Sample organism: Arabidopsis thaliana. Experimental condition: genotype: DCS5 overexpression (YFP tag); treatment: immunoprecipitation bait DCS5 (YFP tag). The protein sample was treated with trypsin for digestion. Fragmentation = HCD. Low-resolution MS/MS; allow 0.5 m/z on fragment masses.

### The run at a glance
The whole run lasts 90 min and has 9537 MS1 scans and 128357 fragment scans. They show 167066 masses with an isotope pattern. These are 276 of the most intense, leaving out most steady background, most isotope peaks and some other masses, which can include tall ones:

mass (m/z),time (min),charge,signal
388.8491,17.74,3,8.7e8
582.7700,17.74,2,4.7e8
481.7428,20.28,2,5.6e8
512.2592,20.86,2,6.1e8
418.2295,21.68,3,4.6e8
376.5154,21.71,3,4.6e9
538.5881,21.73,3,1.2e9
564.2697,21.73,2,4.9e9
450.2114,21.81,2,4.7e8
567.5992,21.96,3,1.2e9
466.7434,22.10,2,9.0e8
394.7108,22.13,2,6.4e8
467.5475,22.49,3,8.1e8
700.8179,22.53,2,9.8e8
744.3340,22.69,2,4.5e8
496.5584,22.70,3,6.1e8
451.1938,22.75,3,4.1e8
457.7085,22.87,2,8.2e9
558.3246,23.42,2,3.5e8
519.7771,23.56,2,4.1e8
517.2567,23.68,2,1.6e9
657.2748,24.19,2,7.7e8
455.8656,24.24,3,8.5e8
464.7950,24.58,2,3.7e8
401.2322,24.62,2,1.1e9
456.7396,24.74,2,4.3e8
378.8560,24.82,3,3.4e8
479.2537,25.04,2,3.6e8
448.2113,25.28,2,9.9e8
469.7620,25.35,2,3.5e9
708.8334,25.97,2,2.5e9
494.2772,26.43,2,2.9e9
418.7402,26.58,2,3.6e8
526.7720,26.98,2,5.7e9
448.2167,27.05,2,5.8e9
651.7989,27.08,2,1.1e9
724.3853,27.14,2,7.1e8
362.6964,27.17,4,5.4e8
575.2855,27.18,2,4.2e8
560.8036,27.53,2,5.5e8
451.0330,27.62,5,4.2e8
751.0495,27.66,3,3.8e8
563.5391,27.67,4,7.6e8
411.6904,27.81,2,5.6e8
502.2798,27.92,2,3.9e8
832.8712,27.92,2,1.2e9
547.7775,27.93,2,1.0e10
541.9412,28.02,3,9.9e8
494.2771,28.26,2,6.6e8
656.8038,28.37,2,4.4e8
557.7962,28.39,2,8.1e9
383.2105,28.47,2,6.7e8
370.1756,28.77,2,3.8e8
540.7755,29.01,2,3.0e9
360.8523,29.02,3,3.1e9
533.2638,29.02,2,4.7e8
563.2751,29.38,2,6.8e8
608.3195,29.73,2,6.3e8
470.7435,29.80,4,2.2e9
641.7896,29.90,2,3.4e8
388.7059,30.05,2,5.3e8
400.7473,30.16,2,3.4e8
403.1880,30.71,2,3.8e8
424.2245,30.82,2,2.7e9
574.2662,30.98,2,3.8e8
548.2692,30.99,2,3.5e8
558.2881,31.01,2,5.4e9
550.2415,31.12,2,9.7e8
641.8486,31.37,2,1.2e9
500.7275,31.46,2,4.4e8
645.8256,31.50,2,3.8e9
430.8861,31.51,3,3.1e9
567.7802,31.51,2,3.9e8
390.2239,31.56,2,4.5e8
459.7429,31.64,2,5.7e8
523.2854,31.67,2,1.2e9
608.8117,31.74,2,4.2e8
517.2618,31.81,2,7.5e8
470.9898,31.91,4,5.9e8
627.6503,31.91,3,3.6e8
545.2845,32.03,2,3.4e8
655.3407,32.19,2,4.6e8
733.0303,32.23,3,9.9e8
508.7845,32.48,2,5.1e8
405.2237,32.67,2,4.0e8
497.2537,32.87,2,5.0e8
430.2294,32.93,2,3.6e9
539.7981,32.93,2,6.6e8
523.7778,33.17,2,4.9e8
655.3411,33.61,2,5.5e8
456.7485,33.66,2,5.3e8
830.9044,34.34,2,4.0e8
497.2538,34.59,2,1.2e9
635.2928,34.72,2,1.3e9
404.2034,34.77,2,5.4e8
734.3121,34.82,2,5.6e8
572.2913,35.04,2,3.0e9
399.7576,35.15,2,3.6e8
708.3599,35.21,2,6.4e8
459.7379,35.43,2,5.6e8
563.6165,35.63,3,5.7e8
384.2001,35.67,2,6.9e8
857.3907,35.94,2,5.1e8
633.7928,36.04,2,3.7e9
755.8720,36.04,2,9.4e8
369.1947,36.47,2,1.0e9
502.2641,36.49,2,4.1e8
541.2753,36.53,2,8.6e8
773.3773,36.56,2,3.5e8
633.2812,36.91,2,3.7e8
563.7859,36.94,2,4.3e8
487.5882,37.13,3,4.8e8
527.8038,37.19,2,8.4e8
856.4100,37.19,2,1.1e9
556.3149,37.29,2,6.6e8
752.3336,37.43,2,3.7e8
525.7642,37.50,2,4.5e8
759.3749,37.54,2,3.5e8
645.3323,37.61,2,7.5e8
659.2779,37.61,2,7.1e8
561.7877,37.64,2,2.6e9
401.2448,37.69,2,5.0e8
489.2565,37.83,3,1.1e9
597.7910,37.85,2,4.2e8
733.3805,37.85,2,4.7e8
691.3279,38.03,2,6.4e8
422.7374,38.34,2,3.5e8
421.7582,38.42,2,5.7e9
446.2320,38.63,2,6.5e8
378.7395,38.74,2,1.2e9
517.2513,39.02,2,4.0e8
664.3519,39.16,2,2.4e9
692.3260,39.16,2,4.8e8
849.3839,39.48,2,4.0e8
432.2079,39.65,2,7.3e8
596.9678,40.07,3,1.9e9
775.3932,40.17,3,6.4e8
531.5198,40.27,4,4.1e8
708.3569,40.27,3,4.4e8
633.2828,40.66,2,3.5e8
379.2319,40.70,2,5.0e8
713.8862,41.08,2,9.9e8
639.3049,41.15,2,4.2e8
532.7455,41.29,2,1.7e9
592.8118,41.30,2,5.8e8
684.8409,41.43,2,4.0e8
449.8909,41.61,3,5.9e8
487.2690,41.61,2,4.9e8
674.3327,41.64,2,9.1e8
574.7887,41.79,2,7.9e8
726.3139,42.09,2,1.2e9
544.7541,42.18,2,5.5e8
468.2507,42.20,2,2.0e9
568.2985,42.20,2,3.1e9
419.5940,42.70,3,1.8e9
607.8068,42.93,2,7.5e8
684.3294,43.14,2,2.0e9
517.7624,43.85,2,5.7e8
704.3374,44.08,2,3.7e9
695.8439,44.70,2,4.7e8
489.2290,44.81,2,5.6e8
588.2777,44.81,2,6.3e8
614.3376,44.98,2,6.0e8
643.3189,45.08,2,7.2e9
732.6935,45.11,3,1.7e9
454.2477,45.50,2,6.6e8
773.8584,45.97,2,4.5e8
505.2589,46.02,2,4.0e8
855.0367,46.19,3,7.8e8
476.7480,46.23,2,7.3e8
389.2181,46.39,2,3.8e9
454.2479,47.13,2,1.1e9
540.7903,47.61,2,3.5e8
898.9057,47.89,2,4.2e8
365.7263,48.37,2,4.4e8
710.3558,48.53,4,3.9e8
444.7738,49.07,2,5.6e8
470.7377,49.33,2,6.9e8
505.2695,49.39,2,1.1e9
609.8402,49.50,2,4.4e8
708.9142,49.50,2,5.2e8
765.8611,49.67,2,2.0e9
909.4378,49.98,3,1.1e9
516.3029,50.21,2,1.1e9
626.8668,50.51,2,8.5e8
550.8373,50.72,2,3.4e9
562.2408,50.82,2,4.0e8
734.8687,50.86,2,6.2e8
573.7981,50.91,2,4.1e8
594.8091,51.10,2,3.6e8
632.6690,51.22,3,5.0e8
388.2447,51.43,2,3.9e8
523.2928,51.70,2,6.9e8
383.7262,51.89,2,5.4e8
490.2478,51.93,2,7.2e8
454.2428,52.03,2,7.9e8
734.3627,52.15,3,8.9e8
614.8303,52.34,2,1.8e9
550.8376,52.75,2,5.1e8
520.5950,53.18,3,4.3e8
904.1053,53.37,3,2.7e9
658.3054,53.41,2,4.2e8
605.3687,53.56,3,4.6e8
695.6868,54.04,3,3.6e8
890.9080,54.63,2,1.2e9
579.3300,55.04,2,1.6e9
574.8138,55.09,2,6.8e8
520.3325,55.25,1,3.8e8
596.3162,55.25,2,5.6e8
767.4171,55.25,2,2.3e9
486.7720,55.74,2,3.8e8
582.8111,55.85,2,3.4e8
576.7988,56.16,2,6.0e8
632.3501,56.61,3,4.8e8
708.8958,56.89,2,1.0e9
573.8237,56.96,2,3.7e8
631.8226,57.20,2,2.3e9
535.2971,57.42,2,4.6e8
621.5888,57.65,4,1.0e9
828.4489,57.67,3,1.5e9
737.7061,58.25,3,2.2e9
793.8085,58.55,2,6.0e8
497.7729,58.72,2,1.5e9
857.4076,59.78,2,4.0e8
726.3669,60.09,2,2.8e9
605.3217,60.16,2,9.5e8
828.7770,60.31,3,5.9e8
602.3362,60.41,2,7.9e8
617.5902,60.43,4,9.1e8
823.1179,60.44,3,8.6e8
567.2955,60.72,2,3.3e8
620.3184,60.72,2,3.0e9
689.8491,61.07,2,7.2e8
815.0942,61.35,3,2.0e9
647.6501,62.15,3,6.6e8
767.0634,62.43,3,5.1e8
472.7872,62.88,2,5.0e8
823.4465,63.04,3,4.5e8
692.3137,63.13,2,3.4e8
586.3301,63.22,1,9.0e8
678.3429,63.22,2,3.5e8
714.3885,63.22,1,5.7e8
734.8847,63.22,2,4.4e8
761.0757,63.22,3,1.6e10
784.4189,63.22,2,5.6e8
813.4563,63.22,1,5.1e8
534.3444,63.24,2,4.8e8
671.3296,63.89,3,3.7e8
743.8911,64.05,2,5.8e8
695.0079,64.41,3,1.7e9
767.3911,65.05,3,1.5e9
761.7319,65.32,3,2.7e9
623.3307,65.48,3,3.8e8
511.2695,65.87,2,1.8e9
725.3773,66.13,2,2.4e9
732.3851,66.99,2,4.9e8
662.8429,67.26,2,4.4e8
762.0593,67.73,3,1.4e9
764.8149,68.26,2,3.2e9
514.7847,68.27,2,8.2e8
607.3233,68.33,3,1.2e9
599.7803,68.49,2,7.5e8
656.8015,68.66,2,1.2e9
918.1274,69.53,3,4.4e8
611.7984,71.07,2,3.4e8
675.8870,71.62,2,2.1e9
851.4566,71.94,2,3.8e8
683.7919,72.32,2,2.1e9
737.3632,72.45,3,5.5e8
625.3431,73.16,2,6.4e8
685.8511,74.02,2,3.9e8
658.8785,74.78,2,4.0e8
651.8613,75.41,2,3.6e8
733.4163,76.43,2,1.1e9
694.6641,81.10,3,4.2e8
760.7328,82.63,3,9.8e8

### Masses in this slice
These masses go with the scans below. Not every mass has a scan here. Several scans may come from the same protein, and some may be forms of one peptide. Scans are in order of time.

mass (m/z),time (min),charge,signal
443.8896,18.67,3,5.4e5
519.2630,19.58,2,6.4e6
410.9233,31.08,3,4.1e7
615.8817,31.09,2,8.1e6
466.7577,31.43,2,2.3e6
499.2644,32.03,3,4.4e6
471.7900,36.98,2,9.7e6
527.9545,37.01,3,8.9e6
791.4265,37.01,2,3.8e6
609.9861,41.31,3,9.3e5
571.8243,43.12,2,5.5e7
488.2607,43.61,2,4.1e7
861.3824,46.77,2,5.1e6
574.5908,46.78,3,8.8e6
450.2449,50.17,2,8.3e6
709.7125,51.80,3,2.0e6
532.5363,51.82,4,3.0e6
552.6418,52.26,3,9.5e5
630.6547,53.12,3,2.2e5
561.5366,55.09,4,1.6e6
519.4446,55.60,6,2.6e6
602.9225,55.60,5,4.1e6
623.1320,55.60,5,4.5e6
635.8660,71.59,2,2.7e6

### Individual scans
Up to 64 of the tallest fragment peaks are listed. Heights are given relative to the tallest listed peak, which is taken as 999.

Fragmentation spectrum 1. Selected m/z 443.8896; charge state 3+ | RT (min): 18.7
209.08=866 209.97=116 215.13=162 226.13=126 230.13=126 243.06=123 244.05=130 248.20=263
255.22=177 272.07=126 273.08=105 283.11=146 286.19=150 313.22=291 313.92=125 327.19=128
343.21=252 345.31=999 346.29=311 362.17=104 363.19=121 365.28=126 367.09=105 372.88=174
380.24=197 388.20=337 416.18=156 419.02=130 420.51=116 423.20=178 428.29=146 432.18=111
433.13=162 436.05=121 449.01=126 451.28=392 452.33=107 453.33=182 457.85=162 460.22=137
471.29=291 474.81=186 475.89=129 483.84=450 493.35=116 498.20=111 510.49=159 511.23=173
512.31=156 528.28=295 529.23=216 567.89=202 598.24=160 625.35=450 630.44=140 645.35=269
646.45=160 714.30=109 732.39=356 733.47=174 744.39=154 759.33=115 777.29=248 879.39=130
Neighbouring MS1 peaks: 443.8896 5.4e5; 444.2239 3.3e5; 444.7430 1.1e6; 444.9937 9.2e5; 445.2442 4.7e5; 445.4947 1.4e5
Best candidate: AHGGGAFSGKDPTK, probability 99%
Protein: S-adenosylmethionine synthase 3 (METK3, Q9SJL8) (or a close relative)
Peaks accounted for:
209.08,b(2)
226.13,b(6)²⁺
248.20,y(2)
327.19,y(3)-H2O
343.21,b(8)²⁺
345.31,y(3)
362.17,b(5)-H2O
380.24,b(5)
423.20,a(6)
436.05,b(10)²⁺
451.28,b(6)
452.33,b(6) iso1
460.22,y(4)
493.35,b(11)²⁺
598.24,b(7)
645.35,y(6)
732.39,y(7)
733.47,y(7) iso1
879.39,y(8)

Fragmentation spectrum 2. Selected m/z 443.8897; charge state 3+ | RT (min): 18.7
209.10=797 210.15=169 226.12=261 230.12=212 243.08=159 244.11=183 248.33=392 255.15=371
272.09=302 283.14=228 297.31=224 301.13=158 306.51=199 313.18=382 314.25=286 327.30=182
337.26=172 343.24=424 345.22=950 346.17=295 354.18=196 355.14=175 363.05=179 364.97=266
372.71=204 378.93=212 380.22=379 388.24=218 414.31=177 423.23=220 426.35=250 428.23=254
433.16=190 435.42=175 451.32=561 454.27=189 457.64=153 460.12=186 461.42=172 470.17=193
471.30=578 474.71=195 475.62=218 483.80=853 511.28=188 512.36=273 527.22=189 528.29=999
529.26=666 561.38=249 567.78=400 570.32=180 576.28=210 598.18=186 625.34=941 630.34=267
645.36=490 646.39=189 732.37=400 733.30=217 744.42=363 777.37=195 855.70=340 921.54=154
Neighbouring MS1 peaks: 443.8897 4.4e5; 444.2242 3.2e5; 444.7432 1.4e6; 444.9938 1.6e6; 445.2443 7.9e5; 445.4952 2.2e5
The same precursor as scan 1 and at about the same time. The peaks in common include scan 1's b(6)²⁺, b(7), b(8)²⁺, y(2), y(3), y(4), y(6) and y(7).
Best candidate: AHGGGAFSGKDPTK, probability 99%
Protein: S-adenosylmethionine synthase 3 (METK3, Q9SJL8) (or a close relative)
Peaks accounted for:
209.10,b(2)
226.12,b(6)²⁺
230.12,y(2)-H2O
248.33,y(2)
343.24,b(8)²⁺
345.22,y(3)
380.22,b(5)
423.23,a(6)
433.16,b(6)-H2O
451.32,b(6)
460.12,y(4)
561.38,y(12)²⁺
598.18,b(7)
645.36,y(6)
646.39,y(6) iso1
732.37,y(7)
733.30,y(7) iso1

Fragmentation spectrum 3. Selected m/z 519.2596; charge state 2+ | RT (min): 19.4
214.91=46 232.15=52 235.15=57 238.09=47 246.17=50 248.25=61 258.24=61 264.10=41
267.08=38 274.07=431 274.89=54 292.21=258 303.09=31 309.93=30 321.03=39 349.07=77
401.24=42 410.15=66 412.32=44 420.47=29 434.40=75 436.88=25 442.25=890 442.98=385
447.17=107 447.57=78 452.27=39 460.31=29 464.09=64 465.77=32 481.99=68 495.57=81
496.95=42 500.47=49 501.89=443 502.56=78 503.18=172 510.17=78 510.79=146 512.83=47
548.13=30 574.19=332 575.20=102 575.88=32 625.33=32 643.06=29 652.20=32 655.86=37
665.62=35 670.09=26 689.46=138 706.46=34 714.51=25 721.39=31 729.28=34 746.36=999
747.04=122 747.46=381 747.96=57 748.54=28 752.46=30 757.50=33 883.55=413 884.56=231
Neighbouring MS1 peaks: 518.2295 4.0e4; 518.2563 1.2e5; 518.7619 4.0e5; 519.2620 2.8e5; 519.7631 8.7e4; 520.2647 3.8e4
Best candidate: GPHGDAGLTGR, probability 99%
Protein: S-adenosylmethionine synthase 3 (METK3, Q9SJL8) (or a close relative)
Peaks accounted for:
232.15,y(2)
264.10,a(3)
274.07,b(3)-H2O
292.21,b(3)
321.03,a(4)
349.07,b(4)
442.25,y(9)²⁺
464.09,b(5)
503.18,y(5)
574.19,y(6)
575.20,y(6) iso1
689.46,y(7)
729.28,y(8)-NH3
746.36,y(8)
883.55,y(9)
884.56,y(9) iso1

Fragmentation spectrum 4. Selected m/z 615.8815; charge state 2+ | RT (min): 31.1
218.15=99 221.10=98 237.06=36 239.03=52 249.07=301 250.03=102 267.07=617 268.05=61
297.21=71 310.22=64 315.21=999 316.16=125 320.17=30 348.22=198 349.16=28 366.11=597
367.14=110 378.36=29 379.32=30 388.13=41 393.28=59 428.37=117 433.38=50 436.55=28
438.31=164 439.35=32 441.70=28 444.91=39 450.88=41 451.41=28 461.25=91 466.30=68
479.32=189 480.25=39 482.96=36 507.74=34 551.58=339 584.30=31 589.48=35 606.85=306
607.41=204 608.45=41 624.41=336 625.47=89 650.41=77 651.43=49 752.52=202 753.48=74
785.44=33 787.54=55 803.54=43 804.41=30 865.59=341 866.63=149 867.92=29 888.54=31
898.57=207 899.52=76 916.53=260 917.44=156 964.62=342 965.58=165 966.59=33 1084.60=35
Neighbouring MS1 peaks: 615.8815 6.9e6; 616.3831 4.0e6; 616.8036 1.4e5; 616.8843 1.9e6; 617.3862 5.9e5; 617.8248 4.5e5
Best candidate: EHVIKPVIPAK, probability 99%
Protein: S-adenosylmethionine synthase 3 (METK3, Q9SJL8)
Peaks accounted for:
218.15,y(2)
239.03,a(2)
249.07,b(2)-H2O
267.07,b(2)
297.21,y(3)-H2O
315.21,y(3)
348.22,b(3)-H2O
366.11,b(3)
367.14,b(3) iso1
428.37,y(4)
433.38,y(8)²⁺
461.25,b(4)-H2O
479.32,b(4)
480.25,b(4) iso1
482.96,y(9)²⁺
551.58,y(10)²⁺
589.48,b(5)-H2O
606.85,p-H2O²⁺
624.41,y(6)
625.47,y(6) iso1
752.52,y(7)
753.48,y(7) iso1
785.44,b(7)-H2O
803.54,b(7)
865.59,y(8)
866.63,y(8) iso1
888.54,a(8)
898.57,b(8)-H2O
916.53,b(8)
917.44,b(8) iso1
964.62,y(9)
965.58,y(9) iso1

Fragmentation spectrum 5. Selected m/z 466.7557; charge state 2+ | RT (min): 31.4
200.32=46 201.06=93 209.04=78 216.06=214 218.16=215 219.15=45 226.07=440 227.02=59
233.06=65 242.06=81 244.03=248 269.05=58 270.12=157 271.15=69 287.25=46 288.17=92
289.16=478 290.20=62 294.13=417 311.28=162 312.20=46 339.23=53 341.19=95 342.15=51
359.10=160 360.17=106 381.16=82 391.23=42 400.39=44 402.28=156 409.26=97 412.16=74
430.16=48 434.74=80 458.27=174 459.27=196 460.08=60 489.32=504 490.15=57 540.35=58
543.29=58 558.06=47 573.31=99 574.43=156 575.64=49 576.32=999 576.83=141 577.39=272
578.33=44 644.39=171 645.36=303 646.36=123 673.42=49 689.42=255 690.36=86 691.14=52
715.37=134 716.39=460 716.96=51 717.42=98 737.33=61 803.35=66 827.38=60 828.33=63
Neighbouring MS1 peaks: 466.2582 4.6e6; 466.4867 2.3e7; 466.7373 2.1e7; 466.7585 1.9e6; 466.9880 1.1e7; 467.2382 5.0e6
Best candidate: ENISSIAAK, probability 99%
Protein: Lon N-terminal domain-containing protein (At1g35340, A0A654EGZ9)
Peaks accounted for:
216.06,a(2)
218.16,y(2)
226.07,b(2)-H2O
244.03,b(2)
289.16,y(3)
339.23,b(3)-H2O
402.28,y(4)
489.32,y(5)
490.15,y(5) iso1
576.32,y(6)
644.39,b(6)
689.42,y(7)
690.36,y(7) iso1
715.37,b(7)

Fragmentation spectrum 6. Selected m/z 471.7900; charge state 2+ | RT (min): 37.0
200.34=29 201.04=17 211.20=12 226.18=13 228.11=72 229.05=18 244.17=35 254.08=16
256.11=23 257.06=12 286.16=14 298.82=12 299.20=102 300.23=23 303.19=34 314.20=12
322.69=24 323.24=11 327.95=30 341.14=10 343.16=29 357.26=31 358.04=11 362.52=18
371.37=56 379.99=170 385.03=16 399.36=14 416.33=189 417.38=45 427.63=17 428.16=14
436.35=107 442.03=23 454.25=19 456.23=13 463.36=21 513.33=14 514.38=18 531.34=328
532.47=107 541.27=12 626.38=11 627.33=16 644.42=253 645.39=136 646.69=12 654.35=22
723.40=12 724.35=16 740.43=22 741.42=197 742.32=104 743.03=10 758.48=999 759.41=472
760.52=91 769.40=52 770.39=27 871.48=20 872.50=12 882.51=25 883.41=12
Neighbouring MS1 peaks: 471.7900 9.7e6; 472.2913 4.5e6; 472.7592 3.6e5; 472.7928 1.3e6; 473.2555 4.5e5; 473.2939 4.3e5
Best candidate: AINLDLKR, probability 99%
Protein: S-adenosylmethionine synthase 3 (METK3, Q9SJL8)
Peaks accounted for:
299.20,b(3)
303.19,y(2)
322.69,y(5)²⁺
379.99,y(6)²⁺
416.33,y(3)
417.38,y(3) iso1
436.35,y(7)²⁺
531.34,y(4)
532.47,y(4) iso1
644.42,y(5)
645.39,y(5) iso1
741.42,y(6)-NH3
742.32,y(6)-NH3 iso1
758.48,y(6)
759.41,y(6) iso1
871.48,y(7)
872.50,y(7) iso1

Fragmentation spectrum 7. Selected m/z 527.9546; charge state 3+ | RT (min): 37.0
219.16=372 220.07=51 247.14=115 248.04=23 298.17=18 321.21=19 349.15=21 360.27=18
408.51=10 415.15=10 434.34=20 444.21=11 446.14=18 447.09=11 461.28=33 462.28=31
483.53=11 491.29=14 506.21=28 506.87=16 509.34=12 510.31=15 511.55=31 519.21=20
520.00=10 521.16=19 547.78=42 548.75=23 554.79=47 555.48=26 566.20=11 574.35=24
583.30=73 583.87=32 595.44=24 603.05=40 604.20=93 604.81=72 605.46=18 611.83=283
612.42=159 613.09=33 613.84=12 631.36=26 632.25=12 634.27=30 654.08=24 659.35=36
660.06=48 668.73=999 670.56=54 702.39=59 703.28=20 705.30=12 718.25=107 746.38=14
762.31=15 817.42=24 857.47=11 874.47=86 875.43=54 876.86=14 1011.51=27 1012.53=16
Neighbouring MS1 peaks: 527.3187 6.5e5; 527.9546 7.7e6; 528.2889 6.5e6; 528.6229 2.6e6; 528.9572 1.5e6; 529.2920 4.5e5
Best candidate: FVIGGPHGDAGLTGRK, probability 99%
Protein: S-adenosylmethionine synthase 3 (METK3, Q9SJL8) (or a close relative)
Peaks accounted for:
219.16,a(2)
247.14,b(2)
461.28,y(4)
506.21,y(10)²⁺
554.79,y(11)²⁺
574.35,y(5)
583.30,y(12)²⁺
611.83,y(13)²⁺ or b(13)²⁺
631.36,y(6)
632.25,y(6) iso1
668.73,y(14)²⁺
702.39,y(7)
703.28,y(7) iso1
718.25,y(15)²⁺ or b(15)²⁺
817.42,y(8)
874.47,y(9)
875.43,y(9) iso1
1011.51,y(10)
1012.53,y(10) iso1

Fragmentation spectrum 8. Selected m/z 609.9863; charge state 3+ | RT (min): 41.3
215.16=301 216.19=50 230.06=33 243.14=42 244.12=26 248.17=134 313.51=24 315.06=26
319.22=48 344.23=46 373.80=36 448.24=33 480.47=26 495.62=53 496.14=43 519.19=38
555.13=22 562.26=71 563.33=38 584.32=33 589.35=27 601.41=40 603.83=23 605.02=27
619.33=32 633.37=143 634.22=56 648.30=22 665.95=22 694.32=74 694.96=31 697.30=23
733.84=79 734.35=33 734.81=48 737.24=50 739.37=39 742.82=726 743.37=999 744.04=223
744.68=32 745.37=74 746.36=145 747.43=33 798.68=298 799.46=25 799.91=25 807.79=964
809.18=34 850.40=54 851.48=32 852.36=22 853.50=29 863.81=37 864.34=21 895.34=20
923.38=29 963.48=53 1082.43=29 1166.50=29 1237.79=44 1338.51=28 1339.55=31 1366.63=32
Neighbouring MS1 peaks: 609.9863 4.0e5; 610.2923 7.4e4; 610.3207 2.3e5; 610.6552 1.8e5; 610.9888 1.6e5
Best candidate: TLEPGERDALLANEATK, probability 99%
Protein: Annexin D1 (ANN1, Q9SYT0)
Peaks accounted for:
215.16,b(2)
248.17,y(2)
319.22,y(3)
344.23,b(3)
373.80,y(7)²⁺
448.24,y(4)
562.26,y(5)
601.41,y(11)²⁺
633.37,y(6)
634.22,y(6) iso1
665.95,y(12)²⁺
694.32,y(13)²⁺
743.37,y(14)²⁺
746.36,y(7)
747.43,y(7) iso1
798.68,y(15)-H2O²⁺
807.79,y(15)²⁺

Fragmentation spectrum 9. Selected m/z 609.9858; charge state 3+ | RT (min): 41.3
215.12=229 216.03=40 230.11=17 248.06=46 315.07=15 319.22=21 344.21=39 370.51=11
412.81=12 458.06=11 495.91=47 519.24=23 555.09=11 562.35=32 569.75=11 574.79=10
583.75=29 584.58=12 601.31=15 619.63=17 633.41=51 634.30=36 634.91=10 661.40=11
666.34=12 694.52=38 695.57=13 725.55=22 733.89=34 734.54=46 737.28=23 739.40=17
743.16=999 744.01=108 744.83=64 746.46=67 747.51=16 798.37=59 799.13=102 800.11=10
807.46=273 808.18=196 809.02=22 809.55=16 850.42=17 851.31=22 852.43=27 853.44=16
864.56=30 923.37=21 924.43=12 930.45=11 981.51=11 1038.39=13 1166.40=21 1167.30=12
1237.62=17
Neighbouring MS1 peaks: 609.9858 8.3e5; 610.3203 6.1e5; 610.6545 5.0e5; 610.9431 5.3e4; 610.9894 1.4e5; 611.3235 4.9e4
Same precursor as scan 8 and at about the same time. Shared peaks include scan 8's y(2), y(3), y(5), y(6), y(7), y(13)²⁺, y(14)²⁺ and y(15)²⁺.
Best candidate: TLEPGERDALLANEATK, probability 99%
Protein: Annexin D1 (ANN1, Q9SYT0)
Peaks accounted for:
215.12,b(2)
248.06,y(2)
319.22,y(3)
344.21,b(3)
562.35,y(5)
633.41,y(6)
694.52,y(13)²⁺
733.89,y(14)-H2O²⁺
743.16,y(14)²⁺
746.46,y(7)
747.51,y(7) iso1
799.13,y(15)-NH3²⁺
807.46,y(15)²⁺

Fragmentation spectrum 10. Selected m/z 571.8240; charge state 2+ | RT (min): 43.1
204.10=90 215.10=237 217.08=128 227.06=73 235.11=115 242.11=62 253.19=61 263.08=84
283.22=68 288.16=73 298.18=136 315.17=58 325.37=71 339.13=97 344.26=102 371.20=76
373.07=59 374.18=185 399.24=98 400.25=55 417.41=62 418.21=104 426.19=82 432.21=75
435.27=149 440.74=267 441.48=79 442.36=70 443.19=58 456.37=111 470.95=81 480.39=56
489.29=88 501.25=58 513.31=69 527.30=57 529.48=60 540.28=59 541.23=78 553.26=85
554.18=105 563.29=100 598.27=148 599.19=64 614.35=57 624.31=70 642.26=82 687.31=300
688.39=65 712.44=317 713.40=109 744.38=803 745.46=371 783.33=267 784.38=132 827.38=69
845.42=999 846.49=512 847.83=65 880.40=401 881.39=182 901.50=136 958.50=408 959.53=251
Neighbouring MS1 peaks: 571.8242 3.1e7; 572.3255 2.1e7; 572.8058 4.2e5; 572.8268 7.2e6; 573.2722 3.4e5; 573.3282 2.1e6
Best candidate: AIITGPTDGIGK, probability 99%
Protein: Very-long-chain 3-oxoacyl-CoA reductase 1 (KCR1, Q8L9C4)
Peaks accounted for:
204.10,y(2)
298.18,b(3)
344.26,y(7)²⁺
371.20,a(4)
374.18,y(4)
399.24,b(4)
456.37,b(5)
489.29,y(5)
553.26,b(6)
687.31,y(7)
688.39,y(7) iso1
744.38,y(8)
745.46,y(8) iso1
827.38,y(9)-H2O
845.42,y(9)
846.49,y(9) iso1
958.50,y(10)
959.53,y(10) iso1

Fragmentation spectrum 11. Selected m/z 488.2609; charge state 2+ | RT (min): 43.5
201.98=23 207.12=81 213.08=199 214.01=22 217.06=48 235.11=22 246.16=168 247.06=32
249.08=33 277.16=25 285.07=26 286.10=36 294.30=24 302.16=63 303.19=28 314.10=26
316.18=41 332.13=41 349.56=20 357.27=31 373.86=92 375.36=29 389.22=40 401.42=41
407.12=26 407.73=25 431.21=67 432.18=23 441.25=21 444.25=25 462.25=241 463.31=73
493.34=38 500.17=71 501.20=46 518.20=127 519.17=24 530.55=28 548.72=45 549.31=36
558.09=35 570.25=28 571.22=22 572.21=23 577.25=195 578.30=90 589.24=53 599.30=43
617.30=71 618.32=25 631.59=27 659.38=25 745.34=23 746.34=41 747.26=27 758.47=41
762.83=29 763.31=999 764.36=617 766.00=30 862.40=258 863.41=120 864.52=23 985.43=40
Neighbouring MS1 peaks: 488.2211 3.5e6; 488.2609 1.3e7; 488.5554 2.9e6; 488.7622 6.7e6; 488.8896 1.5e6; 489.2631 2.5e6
Best candidate: IVWDSEVK, probability 99%
Protein: ATP synthase epsilon chain, chloroplastic (atpE, P09468)
Peaks accounted for:
213.08,b(2)
246.16,y(2)
357.27,y(3)-H2O
444.25,y(4)-H2O
462.25,y(4)
463.31,y(4) iso1
577.25,y(5)
578.30,y(5) iso1
745.34,y(6)-H2O
746.34,y(6)-NH3
763.31,y(6)
764.36,y(6) iso1
862.40,y(7)
863.41,y(7) iso1

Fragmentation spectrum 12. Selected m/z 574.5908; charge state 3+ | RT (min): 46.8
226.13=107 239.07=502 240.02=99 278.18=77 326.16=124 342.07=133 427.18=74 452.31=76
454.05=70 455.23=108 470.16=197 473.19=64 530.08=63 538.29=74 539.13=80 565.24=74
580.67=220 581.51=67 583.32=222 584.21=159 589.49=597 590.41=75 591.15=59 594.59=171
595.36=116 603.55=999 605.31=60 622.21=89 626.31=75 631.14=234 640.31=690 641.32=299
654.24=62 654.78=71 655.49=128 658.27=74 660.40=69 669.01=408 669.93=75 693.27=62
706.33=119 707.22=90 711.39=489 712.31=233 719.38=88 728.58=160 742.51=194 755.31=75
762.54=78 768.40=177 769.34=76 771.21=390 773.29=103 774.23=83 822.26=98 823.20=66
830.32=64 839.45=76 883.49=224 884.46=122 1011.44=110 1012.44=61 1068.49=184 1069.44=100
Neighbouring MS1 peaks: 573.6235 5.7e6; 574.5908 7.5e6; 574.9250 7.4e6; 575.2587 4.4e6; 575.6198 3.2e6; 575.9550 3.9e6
Best candidate: KPEDIGAGDQGHMFGY, probability 99%
Protein: S-adenosylmethionine synthase 3 (METK3, Q9SJL8)
Peaks accounted for:
226.13,b(2)
239.07,y(2)
452.31,b(4)-H2O
470.16,b(4)
565.24,b(5)-H2O
583.32,b(5)
603.55,b(12)²⁺
640.31,b(6)
641.32,b(6) iso1
654.24,y(5)
669.01,b(13)²⁺
711.39,b(7) or y(6)
742.51,b(14)²⁺
768.40,b(8)
769.34,b(8) iso1
771.21,b(15)²⁺
822.26,y(7)-NH3
823.20,y(7)-NH3 iso1
839.45,y(7)
883.49,b(9)
884.46,b(9) iso1
1011.44,y(9) or b(10)
1068.49,b(11)
1069.44,b(11) iso1

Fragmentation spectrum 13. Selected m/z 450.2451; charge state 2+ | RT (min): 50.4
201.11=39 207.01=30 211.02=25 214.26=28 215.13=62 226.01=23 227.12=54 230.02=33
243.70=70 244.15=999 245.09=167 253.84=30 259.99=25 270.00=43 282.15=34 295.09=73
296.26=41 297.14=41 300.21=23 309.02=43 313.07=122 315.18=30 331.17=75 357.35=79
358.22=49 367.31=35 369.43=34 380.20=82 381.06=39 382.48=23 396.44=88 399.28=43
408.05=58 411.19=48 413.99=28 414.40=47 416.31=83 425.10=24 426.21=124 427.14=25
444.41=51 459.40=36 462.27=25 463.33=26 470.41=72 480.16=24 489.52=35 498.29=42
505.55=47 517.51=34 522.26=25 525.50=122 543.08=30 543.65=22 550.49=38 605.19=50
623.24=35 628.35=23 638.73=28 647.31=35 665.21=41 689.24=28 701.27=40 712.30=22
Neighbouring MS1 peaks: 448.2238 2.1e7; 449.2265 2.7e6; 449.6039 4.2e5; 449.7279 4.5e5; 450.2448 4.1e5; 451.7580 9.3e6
Best candidate: ENALDLPK, probability 75%; else none of these, probability 25%
Protein: Non-specific lipid transfer protein GPI-anchored 3 (LTPG3, Q9LE56), if the peptide is right
Peaks accounted for:
244.15,y(2) or b(2)
297.14,b(3)-H2O
315.18,b(3)
357.35,y(3)
411.19,b(4)-NH3

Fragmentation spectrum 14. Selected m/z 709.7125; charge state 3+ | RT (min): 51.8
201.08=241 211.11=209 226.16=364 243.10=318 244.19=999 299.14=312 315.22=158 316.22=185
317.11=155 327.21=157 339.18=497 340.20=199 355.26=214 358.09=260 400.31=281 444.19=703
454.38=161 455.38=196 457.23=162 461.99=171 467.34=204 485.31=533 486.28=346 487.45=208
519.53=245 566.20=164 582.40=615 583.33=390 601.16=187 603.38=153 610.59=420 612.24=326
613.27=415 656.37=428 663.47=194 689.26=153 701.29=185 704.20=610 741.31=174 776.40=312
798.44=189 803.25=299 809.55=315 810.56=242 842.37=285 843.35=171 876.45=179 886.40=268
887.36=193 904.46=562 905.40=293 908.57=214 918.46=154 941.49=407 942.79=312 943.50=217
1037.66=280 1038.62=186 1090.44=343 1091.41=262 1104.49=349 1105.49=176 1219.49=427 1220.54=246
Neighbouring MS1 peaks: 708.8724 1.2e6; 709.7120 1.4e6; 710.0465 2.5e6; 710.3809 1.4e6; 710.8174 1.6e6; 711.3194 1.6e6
Best candidate: GRDDPDFTWEVVKPLKPK, probability 99%
Protein: S-adenosylmethionine synthase 3 (METK3, Q9SJL8)
Peaks accounted for:
226.16,y(2)-H2O
244.19,y(2)
355.26,y(3)-NH3
444.19,b(4)
467.34,y(4)-H2O
485.31,y(4)
519.53,y(9)²⁺
582.40,y(5)
603.38,y(10)-H2O²⁺
610.59,b(10)²⁺
612.24,y(10)²⁺
656.37,b(6)
803.25,b(7)
809.55,y(7)
842.37,y(14)²⁺
886.40,b(8)-H2O
904.46,b(8)
905.40,b(8) iso1
908.57,y(8)
942.79,b(16)²⁺
1037.66,y(9)
1038.62,y(9) iso1
1090.44,b(9)
1091.41,b(9) iso1
1219.49,b(10)
1220.54,b(10) iso1

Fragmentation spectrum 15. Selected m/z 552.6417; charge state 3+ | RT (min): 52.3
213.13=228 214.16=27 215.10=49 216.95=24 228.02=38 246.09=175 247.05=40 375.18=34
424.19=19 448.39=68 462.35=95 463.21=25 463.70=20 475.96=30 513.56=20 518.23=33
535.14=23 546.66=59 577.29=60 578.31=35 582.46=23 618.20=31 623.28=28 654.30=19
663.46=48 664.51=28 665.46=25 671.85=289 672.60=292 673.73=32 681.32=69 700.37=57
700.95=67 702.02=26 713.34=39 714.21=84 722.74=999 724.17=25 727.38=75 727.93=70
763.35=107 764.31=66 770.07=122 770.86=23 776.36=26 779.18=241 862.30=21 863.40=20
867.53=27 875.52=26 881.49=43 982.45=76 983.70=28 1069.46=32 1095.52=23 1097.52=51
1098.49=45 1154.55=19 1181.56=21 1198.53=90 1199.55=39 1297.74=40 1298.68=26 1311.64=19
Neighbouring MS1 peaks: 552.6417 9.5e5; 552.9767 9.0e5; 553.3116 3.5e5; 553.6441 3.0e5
Compared with scan 11, this peptide measures about 680.40 Da heavier. Recurring here: scan 11's y(2), y(4), y(5) and y(6).
Best candidate: VLTPNRIVWDSEVK, probability 99%
Protein: ATP synthase epsilon chain, chloroplastic (atpE, P09468)
Peaks accounted for:
213.13,b(2)
246.09,y(2)
375.18,y(3)
462.35,y(4)
463.21,y(4) iso1
577.29,y(5)
623.28,y(10)²⁺
671.85,y(11)²⁺
681.32,b(6)
722.74,y(12)²⁺
763.35,y(6)
764.31,y(6) iso1
770.07,y(13)-H2O²⁺
779.18,y(13)²⁺
875.52,b(8)-H2O

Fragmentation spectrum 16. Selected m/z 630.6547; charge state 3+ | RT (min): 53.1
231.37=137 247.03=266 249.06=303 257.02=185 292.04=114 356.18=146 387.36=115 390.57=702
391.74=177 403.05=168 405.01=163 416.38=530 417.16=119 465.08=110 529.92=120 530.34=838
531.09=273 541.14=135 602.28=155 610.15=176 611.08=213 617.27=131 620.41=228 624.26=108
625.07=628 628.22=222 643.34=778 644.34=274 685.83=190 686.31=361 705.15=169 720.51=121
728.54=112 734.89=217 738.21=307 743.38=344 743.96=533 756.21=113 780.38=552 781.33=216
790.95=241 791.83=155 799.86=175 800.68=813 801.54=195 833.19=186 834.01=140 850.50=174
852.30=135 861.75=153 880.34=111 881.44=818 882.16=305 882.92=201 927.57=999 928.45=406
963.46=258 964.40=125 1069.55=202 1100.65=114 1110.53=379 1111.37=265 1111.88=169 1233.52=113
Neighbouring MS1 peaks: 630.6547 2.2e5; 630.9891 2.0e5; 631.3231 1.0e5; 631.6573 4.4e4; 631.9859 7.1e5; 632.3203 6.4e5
Best candidate: KYLDDNTIFHLNPSGR, probability 99%
Protein: S-adenosylmethionine synthase 3 (METK3, Q9SJL8)
Peaks accounted for:
292.04,b(2)
416.38,y(4)
530.34,y(5)
617.27,b(5)-H2O
624.26,b(10)²⁺
628.22,y(11)²⁺
643.34,y(6)
644.34,y(6) iso1
686.31,y(12)²⁺
738.21,b(12)²⁺
743.38,y(13)²⁺
780.38,y(7)
781.33,y(7) iso1
799.86,y(14)²⁺
881.44,y(15)²⁺
927.57,y(8)
928.45,y(8) iso1
963.46,b(8)
964.40,b(8) iso1
1110.53,b(9)
1111.37,b(9) iso1

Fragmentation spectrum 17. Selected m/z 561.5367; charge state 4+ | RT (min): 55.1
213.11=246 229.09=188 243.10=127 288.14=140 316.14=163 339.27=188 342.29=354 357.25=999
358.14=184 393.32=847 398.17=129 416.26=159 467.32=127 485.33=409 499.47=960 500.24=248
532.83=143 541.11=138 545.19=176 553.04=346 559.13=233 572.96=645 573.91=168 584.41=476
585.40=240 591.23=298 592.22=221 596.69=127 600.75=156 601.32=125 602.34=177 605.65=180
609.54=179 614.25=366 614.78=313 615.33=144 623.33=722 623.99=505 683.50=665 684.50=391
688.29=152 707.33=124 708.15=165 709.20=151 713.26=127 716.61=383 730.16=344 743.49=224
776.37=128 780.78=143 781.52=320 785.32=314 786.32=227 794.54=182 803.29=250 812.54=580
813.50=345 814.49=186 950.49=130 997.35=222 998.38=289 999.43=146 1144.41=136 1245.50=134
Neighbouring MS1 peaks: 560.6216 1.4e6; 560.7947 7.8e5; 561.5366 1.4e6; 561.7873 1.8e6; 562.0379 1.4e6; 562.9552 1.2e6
Best candidate: GHFGRDDPDFTWEVVKPLK, probability 99%
Protein: S-adenosylmethionine synthase 3 (METK3, Q9SJL8) (or a close relative)
Peaks accounted for:
243.10,y(2)-NH3 or y(4)²⁺
339.27,y(3)-H2O
342.29,b(3) or y(6)²⁺
357.25,y(3)
358.14,y(3) iso1
393.32,b(7)²⁺
416.26,y(10)³⁺ or b(11)³⁺
467.32,y(4)-H2O
485.33,y(4)
499.47,b(9)²⁺
572.96,b(10)²⁺
584.41,y(5)
585.40,y(5) iso1
614.25,b(11)-H2O²⁺
623.33,b(11)²⁺
623.99,y(10)²⁺
683.50,y(6)
684.50,y(6) iso1
707.33,b(12)-H2O²⁺
716.61,b(12)²⁺
730.16,y(12)²⁺
780.78,b(13)²⁺
785.32,b(7)
794.54,y(7)-H2O
812.54,y(7)
813.50,y(7) iso1
997.35,b(9)
1144.41,b(10)
1245.50,b(11)

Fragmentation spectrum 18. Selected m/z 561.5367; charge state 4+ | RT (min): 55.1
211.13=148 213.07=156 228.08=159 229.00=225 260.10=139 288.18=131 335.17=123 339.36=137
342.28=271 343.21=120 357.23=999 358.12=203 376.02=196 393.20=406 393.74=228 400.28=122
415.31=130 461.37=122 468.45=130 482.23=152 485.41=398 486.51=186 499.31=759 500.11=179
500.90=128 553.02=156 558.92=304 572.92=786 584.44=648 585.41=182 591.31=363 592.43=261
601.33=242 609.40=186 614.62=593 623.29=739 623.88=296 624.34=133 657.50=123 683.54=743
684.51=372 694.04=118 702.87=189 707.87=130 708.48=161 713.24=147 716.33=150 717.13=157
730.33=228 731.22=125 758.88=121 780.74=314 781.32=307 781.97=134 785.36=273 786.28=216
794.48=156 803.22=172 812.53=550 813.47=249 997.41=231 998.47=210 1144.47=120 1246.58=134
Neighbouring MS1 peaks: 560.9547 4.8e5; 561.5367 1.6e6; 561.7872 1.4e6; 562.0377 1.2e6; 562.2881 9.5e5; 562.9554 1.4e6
The same precursor as scan 17 and at about the same time. The peaks in common include that scan's b(11)²⁺, b(12)²⁺, b(13)²⁺, y(3), y(4), y(5), y(6) and y(7).
Best candidate: GHFGRDDPDFTWEVVKPLK, probability 99%
Protein: S-adenosylmethionine synthase 3 (METK3, Q9SJL8) (or a close relative)
Peaks accounted for:
260.10,y(2)
342.28,y(6)²⁺ or b(3)
357.23,y(3)
358.12,y(3) iso1
393.20,b(7)²⁺
485.41,y(4)
499.31,b(9)²⁺
572.92,b(10)²⁺
584.44,y(5)
585.41,y(5) iso1
623.29,b(11)²⁺
683.54,y(6)
684.51,y(6) iso1
716.33,b(12)²⁺
780.74,b(13)²⁺
785.36,b(7)
812.53,y(7)
813.47,y(7) iso1
997.41,b(9)
1144.47,b(10)

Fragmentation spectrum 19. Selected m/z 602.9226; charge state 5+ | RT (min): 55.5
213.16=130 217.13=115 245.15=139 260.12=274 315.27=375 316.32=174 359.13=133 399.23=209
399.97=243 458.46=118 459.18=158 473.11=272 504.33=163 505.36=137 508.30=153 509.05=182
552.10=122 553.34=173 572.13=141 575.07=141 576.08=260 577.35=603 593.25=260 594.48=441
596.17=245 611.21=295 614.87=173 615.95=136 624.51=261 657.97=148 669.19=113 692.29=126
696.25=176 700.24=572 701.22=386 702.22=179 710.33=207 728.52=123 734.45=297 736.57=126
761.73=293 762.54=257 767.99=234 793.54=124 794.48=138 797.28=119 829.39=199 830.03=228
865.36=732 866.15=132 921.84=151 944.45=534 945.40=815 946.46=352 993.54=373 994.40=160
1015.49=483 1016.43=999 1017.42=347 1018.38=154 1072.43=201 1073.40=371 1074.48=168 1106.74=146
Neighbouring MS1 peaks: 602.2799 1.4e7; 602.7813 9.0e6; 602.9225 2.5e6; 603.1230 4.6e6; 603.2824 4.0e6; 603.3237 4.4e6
Best candidate: QHDETVTNDEIAADLKEHVIKPVIPAK, probability 99%
Protein: S-adenosylmethionine synthase 3 (METK3, Q9SJL8)
Peaks accounted for:
315.27,y(3)
577.35,y(16)³⁺
593.25,b(5)-H2O
594.48,b(16)³⁺
611.21,b(5)
624.51,y(6)
657.97,y(18)³⁺
692.29,b(6)-H2O
696.25,y(19)³⁺
710.33,b(6)
734.45,y(7)-H2O or y(20)³⁺
736.57,y(13)²⁺
767.99,y(21)³⁺
794.48,y(14)²⁺ or b(7)-NH3
865.36,y(16)²⁺ or y(8)
921.84,y(17)²⁺
1073.40,b(19)²⁺

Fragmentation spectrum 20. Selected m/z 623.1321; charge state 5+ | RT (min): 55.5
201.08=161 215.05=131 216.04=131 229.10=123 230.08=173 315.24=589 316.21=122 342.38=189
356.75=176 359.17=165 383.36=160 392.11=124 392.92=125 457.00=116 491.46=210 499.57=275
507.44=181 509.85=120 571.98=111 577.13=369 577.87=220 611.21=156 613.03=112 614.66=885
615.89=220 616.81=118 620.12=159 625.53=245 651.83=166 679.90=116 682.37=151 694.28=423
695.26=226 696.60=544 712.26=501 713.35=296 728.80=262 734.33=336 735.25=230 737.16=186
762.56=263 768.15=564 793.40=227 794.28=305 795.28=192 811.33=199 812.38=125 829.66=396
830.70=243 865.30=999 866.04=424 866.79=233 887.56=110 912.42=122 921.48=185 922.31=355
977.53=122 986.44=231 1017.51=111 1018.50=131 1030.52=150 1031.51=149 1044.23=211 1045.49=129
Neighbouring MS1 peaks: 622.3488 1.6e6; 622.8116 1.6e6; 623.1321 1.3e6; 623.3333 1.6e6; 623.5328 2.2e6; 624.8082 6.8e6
Compared with scan 19, this peptide measures about 101.05 Da heavier. The two peak together, so the shorter may have broken off the longer in the ion source. The peaks in common include that scan's y(3), y(16)³⁺, y(17)²⁺ and y(21)³⁺. Moved by the same mass: scan 19's b(5) to 712.26 (b(6) here), b(6) to 811.33 (b(7) here).
Best candidate: TQHDETVTNDEIAADLKEHVIKPVIPAK, probability 99%
Protein: S-adenosylmethionine synthase 3 (METK3, Q9SJL8)
Peaks accounted for:
230.08,b(2)
315.24,y(3)
356.75,b(6)²⁺
457.00,b(8)²⁺
577.13,y(16)³⁺
611.21,b(5)
694.28,b(6)-H2O
695.26,b(6)-H2O iso1
712.26,b(6)
713.35,b(6) iso1
734.33,y(20)³⁺
768.15,y(21)³⁺
794.28,y(14)²⁺
811.33,b(7)
812.38,b(7) iso1
829.66,y(15)²⁺
865.30,y(16)²⁺
912.42,b(8)
921.48,y(17)²⁺
986.44,y(18)²⁺

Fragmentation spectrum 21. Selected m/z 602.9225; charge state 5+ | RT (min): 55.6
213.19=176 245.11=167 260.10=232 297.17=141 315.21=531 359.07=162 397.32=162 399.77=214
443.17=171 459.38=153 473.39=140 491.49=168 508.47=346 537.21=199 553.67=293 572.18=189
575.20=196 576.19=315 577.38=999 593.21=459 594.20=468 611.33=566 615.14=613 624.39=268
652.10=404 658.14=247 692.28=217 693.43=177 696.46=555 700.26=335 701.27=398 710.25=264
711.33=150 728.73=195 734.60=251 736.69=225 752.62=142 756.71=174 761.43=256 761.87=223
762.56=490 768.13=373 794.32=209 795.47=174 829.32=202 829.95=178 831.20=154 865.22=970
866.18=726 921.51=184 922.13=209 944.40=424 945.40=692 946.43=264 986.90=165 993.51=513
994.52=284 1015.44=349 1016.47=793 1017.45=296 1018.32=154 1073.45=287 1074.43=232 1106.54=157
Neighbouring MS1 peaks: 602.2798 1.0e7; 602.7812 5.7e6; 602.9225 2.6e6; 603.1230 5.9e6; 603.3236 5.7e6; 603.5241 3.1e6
Same precursor as scan 19 and at about the same time. Recurring here: scan 19's b(19)²⁺, y(3), y(6), y(13)²⁺, y(16)³⁺, y(17)²⁺, y(19)³⁺ and y(21)³⁺.
Best candidate: QHDETVTNDEIAADLKEHVIKPVIPAK, probability 99%
Protein: S-adenosylmethionine synthase 3 (METK3, Q9SJL8)
Peaks accounted for:
297.17,y(3)-H2O or b(5)-H2O²⁺
315.21,y(3)
491.49,y(13)³⁺
553.67,y(15)³⁺
577.38,y(16)³⁺
593.21,b(5)-H2O
611.33,b(5)
624.39,y(6)
692.28,b(6)-H2O
696.46,y(19)³⁺
710.25,b(6)
711.33,b(6) iso1
736.69,y(13)²⁺
752.62,y(7)
761.43,b(14)-H2O²⁺
768.13,y(21)³⁺
794.32,y(14)²⁺ or b(7)-NH3
829.95,y(15)²⁺
865.22,y(16)²⁺
921.51,y(17)²⁺
1073.45,b(19)²⁺

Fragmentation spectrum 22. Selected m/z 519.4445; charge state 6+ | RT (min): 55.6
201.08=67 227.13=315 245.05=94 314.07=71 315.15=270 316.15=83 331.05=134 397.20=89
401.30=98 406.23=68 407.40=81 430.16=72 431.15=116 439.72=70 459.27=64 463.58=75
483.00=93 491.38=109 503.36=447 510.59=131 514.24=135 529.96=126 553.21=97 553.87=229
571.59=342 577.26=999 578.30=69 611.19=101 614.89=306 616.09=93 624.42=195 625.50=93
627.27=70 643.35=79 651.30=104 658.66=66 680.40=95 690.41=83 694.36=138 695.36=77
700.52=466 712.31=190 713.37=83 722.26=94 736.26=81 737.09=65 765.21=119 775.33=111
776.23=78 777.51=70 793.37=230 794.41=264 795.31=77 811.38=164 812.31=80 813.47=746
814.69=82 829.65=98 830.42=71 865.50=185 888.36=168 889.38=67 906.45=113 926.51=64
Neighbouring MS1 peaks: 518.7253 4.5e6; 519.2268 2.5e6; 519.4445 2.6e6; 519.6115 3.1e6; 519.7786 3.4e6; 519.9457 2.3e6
Same neutral mass as scan 20, in a different charge state and at about the same time. Shared peaks include scan 20's b(5), b(6), b(7), y(3), y(15)²⁺ and y(16)³⁺.
Best candidate: TQHDETVTNDEIAADLKEHVIKPVIPAK, probability 99%
Protein: S-adenosylmethionine synthase 3 (METK3, Q9SJL8)
Peaks accounted for:
201.08,y(2)-NH3
315.15,y(3)
406.23,b(7)²⁺
483.00,y(9)²⁺
529.96,y(14)³⁺
571.59,b(10)²⁺
577.26,y(16)³⁺
611.19,b(5)
614.89,y(17)³⁺
624.42,y(6)
625.50,y(6) iso1
694.36,b(6)-H2O
712.31,b(6)
713.37,b(6) iso1
793.37,b(7)-H2O
794.41,b(7)-NH3 or y(14)²⁺
811.38,b(7)
812.31,b(7) iso1
829.65,y(15)²⁺
865.50,y(8) or y(16)²⁺

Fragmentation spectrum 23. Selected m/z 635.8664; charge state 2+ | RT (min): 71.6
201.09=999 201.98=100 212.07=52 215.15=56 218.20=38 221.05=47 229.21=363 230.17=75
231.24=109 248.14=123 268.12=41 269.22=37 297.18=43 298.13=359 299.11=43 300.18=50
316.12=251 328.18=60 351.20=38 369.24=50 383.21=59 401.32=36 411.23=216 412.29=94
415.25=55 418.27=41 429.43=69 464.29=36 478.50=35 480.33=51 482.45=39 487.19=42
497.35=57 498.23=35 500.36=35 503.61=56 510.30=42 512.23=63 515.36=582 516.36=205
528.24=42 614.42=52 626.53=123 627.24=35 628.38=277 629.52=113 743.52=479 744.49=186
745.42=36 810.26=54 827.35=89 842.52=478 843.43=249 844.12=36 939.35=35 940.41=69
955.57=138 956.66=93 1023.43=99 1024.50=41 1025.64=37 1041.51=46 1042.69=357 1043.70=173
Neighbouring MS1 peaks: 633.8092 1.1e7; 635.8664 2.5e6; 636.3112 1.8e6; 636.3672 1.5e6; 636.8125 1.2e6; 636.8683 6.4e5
Best candidate: DISLVDLPGITK, probability 99%
Protein: Dynamin-related protein 3B (DRP3B, Q8LFT2)
Peaks accounted for:
201.09,a(2)
229.21,b(2)
231.24,y(2)-NH3
248.14,y(2)
298.13,b(3)-H2O
316.12,b(3)
411.23,b(4)-H2O
418.27,y(4)
497.35,y(5)-H2O
500.36,a(5)
510.30,b(5)-H2O
515.36,y(5)
516.36,y(5) iso1
528.24,b(5)
628.38,y(6)
629.52,y(6) iso1
743.52,y(7)
744.49,y(7) iso1
842.52,y(8)
843.43,y(8) iso1
955.57,y(9)
956.66,y(9) iso1
1023.43,b(10)
1024.50,b(10) iso1
1042.69,y(10)
1043.70,y(10) iso1

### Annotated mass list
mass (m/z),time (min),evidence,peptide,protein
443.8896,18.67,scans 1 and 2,AHGGGAFSGKDPTK,METK3 (or a close relative)
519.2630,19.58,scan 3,GPHGDAGLTGR,METK3 (or a close relative)
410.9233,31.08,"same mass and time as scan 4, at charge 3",EHVIKPVIPAK,METK3
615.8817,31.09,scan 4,EHVIKPVIPAK,METK3
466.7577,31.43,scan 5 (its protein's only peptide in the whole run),ENISSIAAK,Lon N-terminal domain-containing protein (A0A654EGZ9) (rests on one peptide)
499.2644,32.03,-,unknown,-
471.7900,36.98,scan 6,AINLDLKR,METK3
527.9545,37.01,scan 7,FVIGGPHGDAGLTGRK,METK3 (or a close relative)
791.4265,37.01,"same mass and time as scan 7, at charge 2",FVIGGPHGDAGLTGRK,METK3 (or a close relative)
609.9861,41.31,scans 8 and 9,TLEPGERDALLANEATK,ANN1
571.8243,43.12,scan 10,AIITGPTDGIGK,KCR1
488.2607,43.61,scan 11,IVWDSEVK,atpE
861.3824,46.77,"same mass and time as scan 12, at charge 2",KPEDIGAGDQGHMFGY,METK3
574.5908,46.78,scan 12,KPEDIGAGDQGHMFGY,METK3
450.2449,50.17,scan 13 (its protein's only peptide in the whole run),ENALDLPK (uncertain),"LTPG3, if the peptide is right (rests on one peptide)"
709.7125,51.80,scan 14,GRDDPDFTWEVVKPLKPK,METK3
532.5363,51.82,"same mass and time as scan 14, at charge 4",GRDDPDFTWEVVKPLKPK,METK3
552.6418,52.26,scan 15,VLTPNRIVWDSEVK,atpE
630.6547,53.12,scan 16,KYLDDNTIFHLNPSGR,METK3
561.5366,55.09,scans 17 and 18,GHFGRDDPDFTWEVVKPLK,METK3 (or a close relative)
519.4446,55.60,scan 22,TQHDETVTNDEIAADLKEHVIKPVIPAK,METK3
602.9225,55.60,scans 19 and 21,QHDETVTNDEIAADLKEHVIKPVIPAK,METK3
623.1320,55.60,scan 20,TQHDETVTNDEIAADLKEHVIKPVIPAK,METK3
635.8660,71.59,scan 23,DISLVDLPGITK,DRP3B

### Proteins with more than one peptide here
- Scans 1, 2, 3, 4, 6, 7, 12, 14, 16, 17, 18, 19, 20, 21 and 22: 11 peptides of S-adenosylmethionine synthase 3 (METK3, Q9SJL8). These scans cover residues 114-129, 195-253, 264-277, 349-356 and 369-389 of its 390 residues. 4 of the peptides could also come from a close relative.
- Scans 11 and 15: 2 peptides of ATP synthase epsilon chain, chloroplastic (atpE, P09468). These scans cover residues 7-20 of its 132 residues.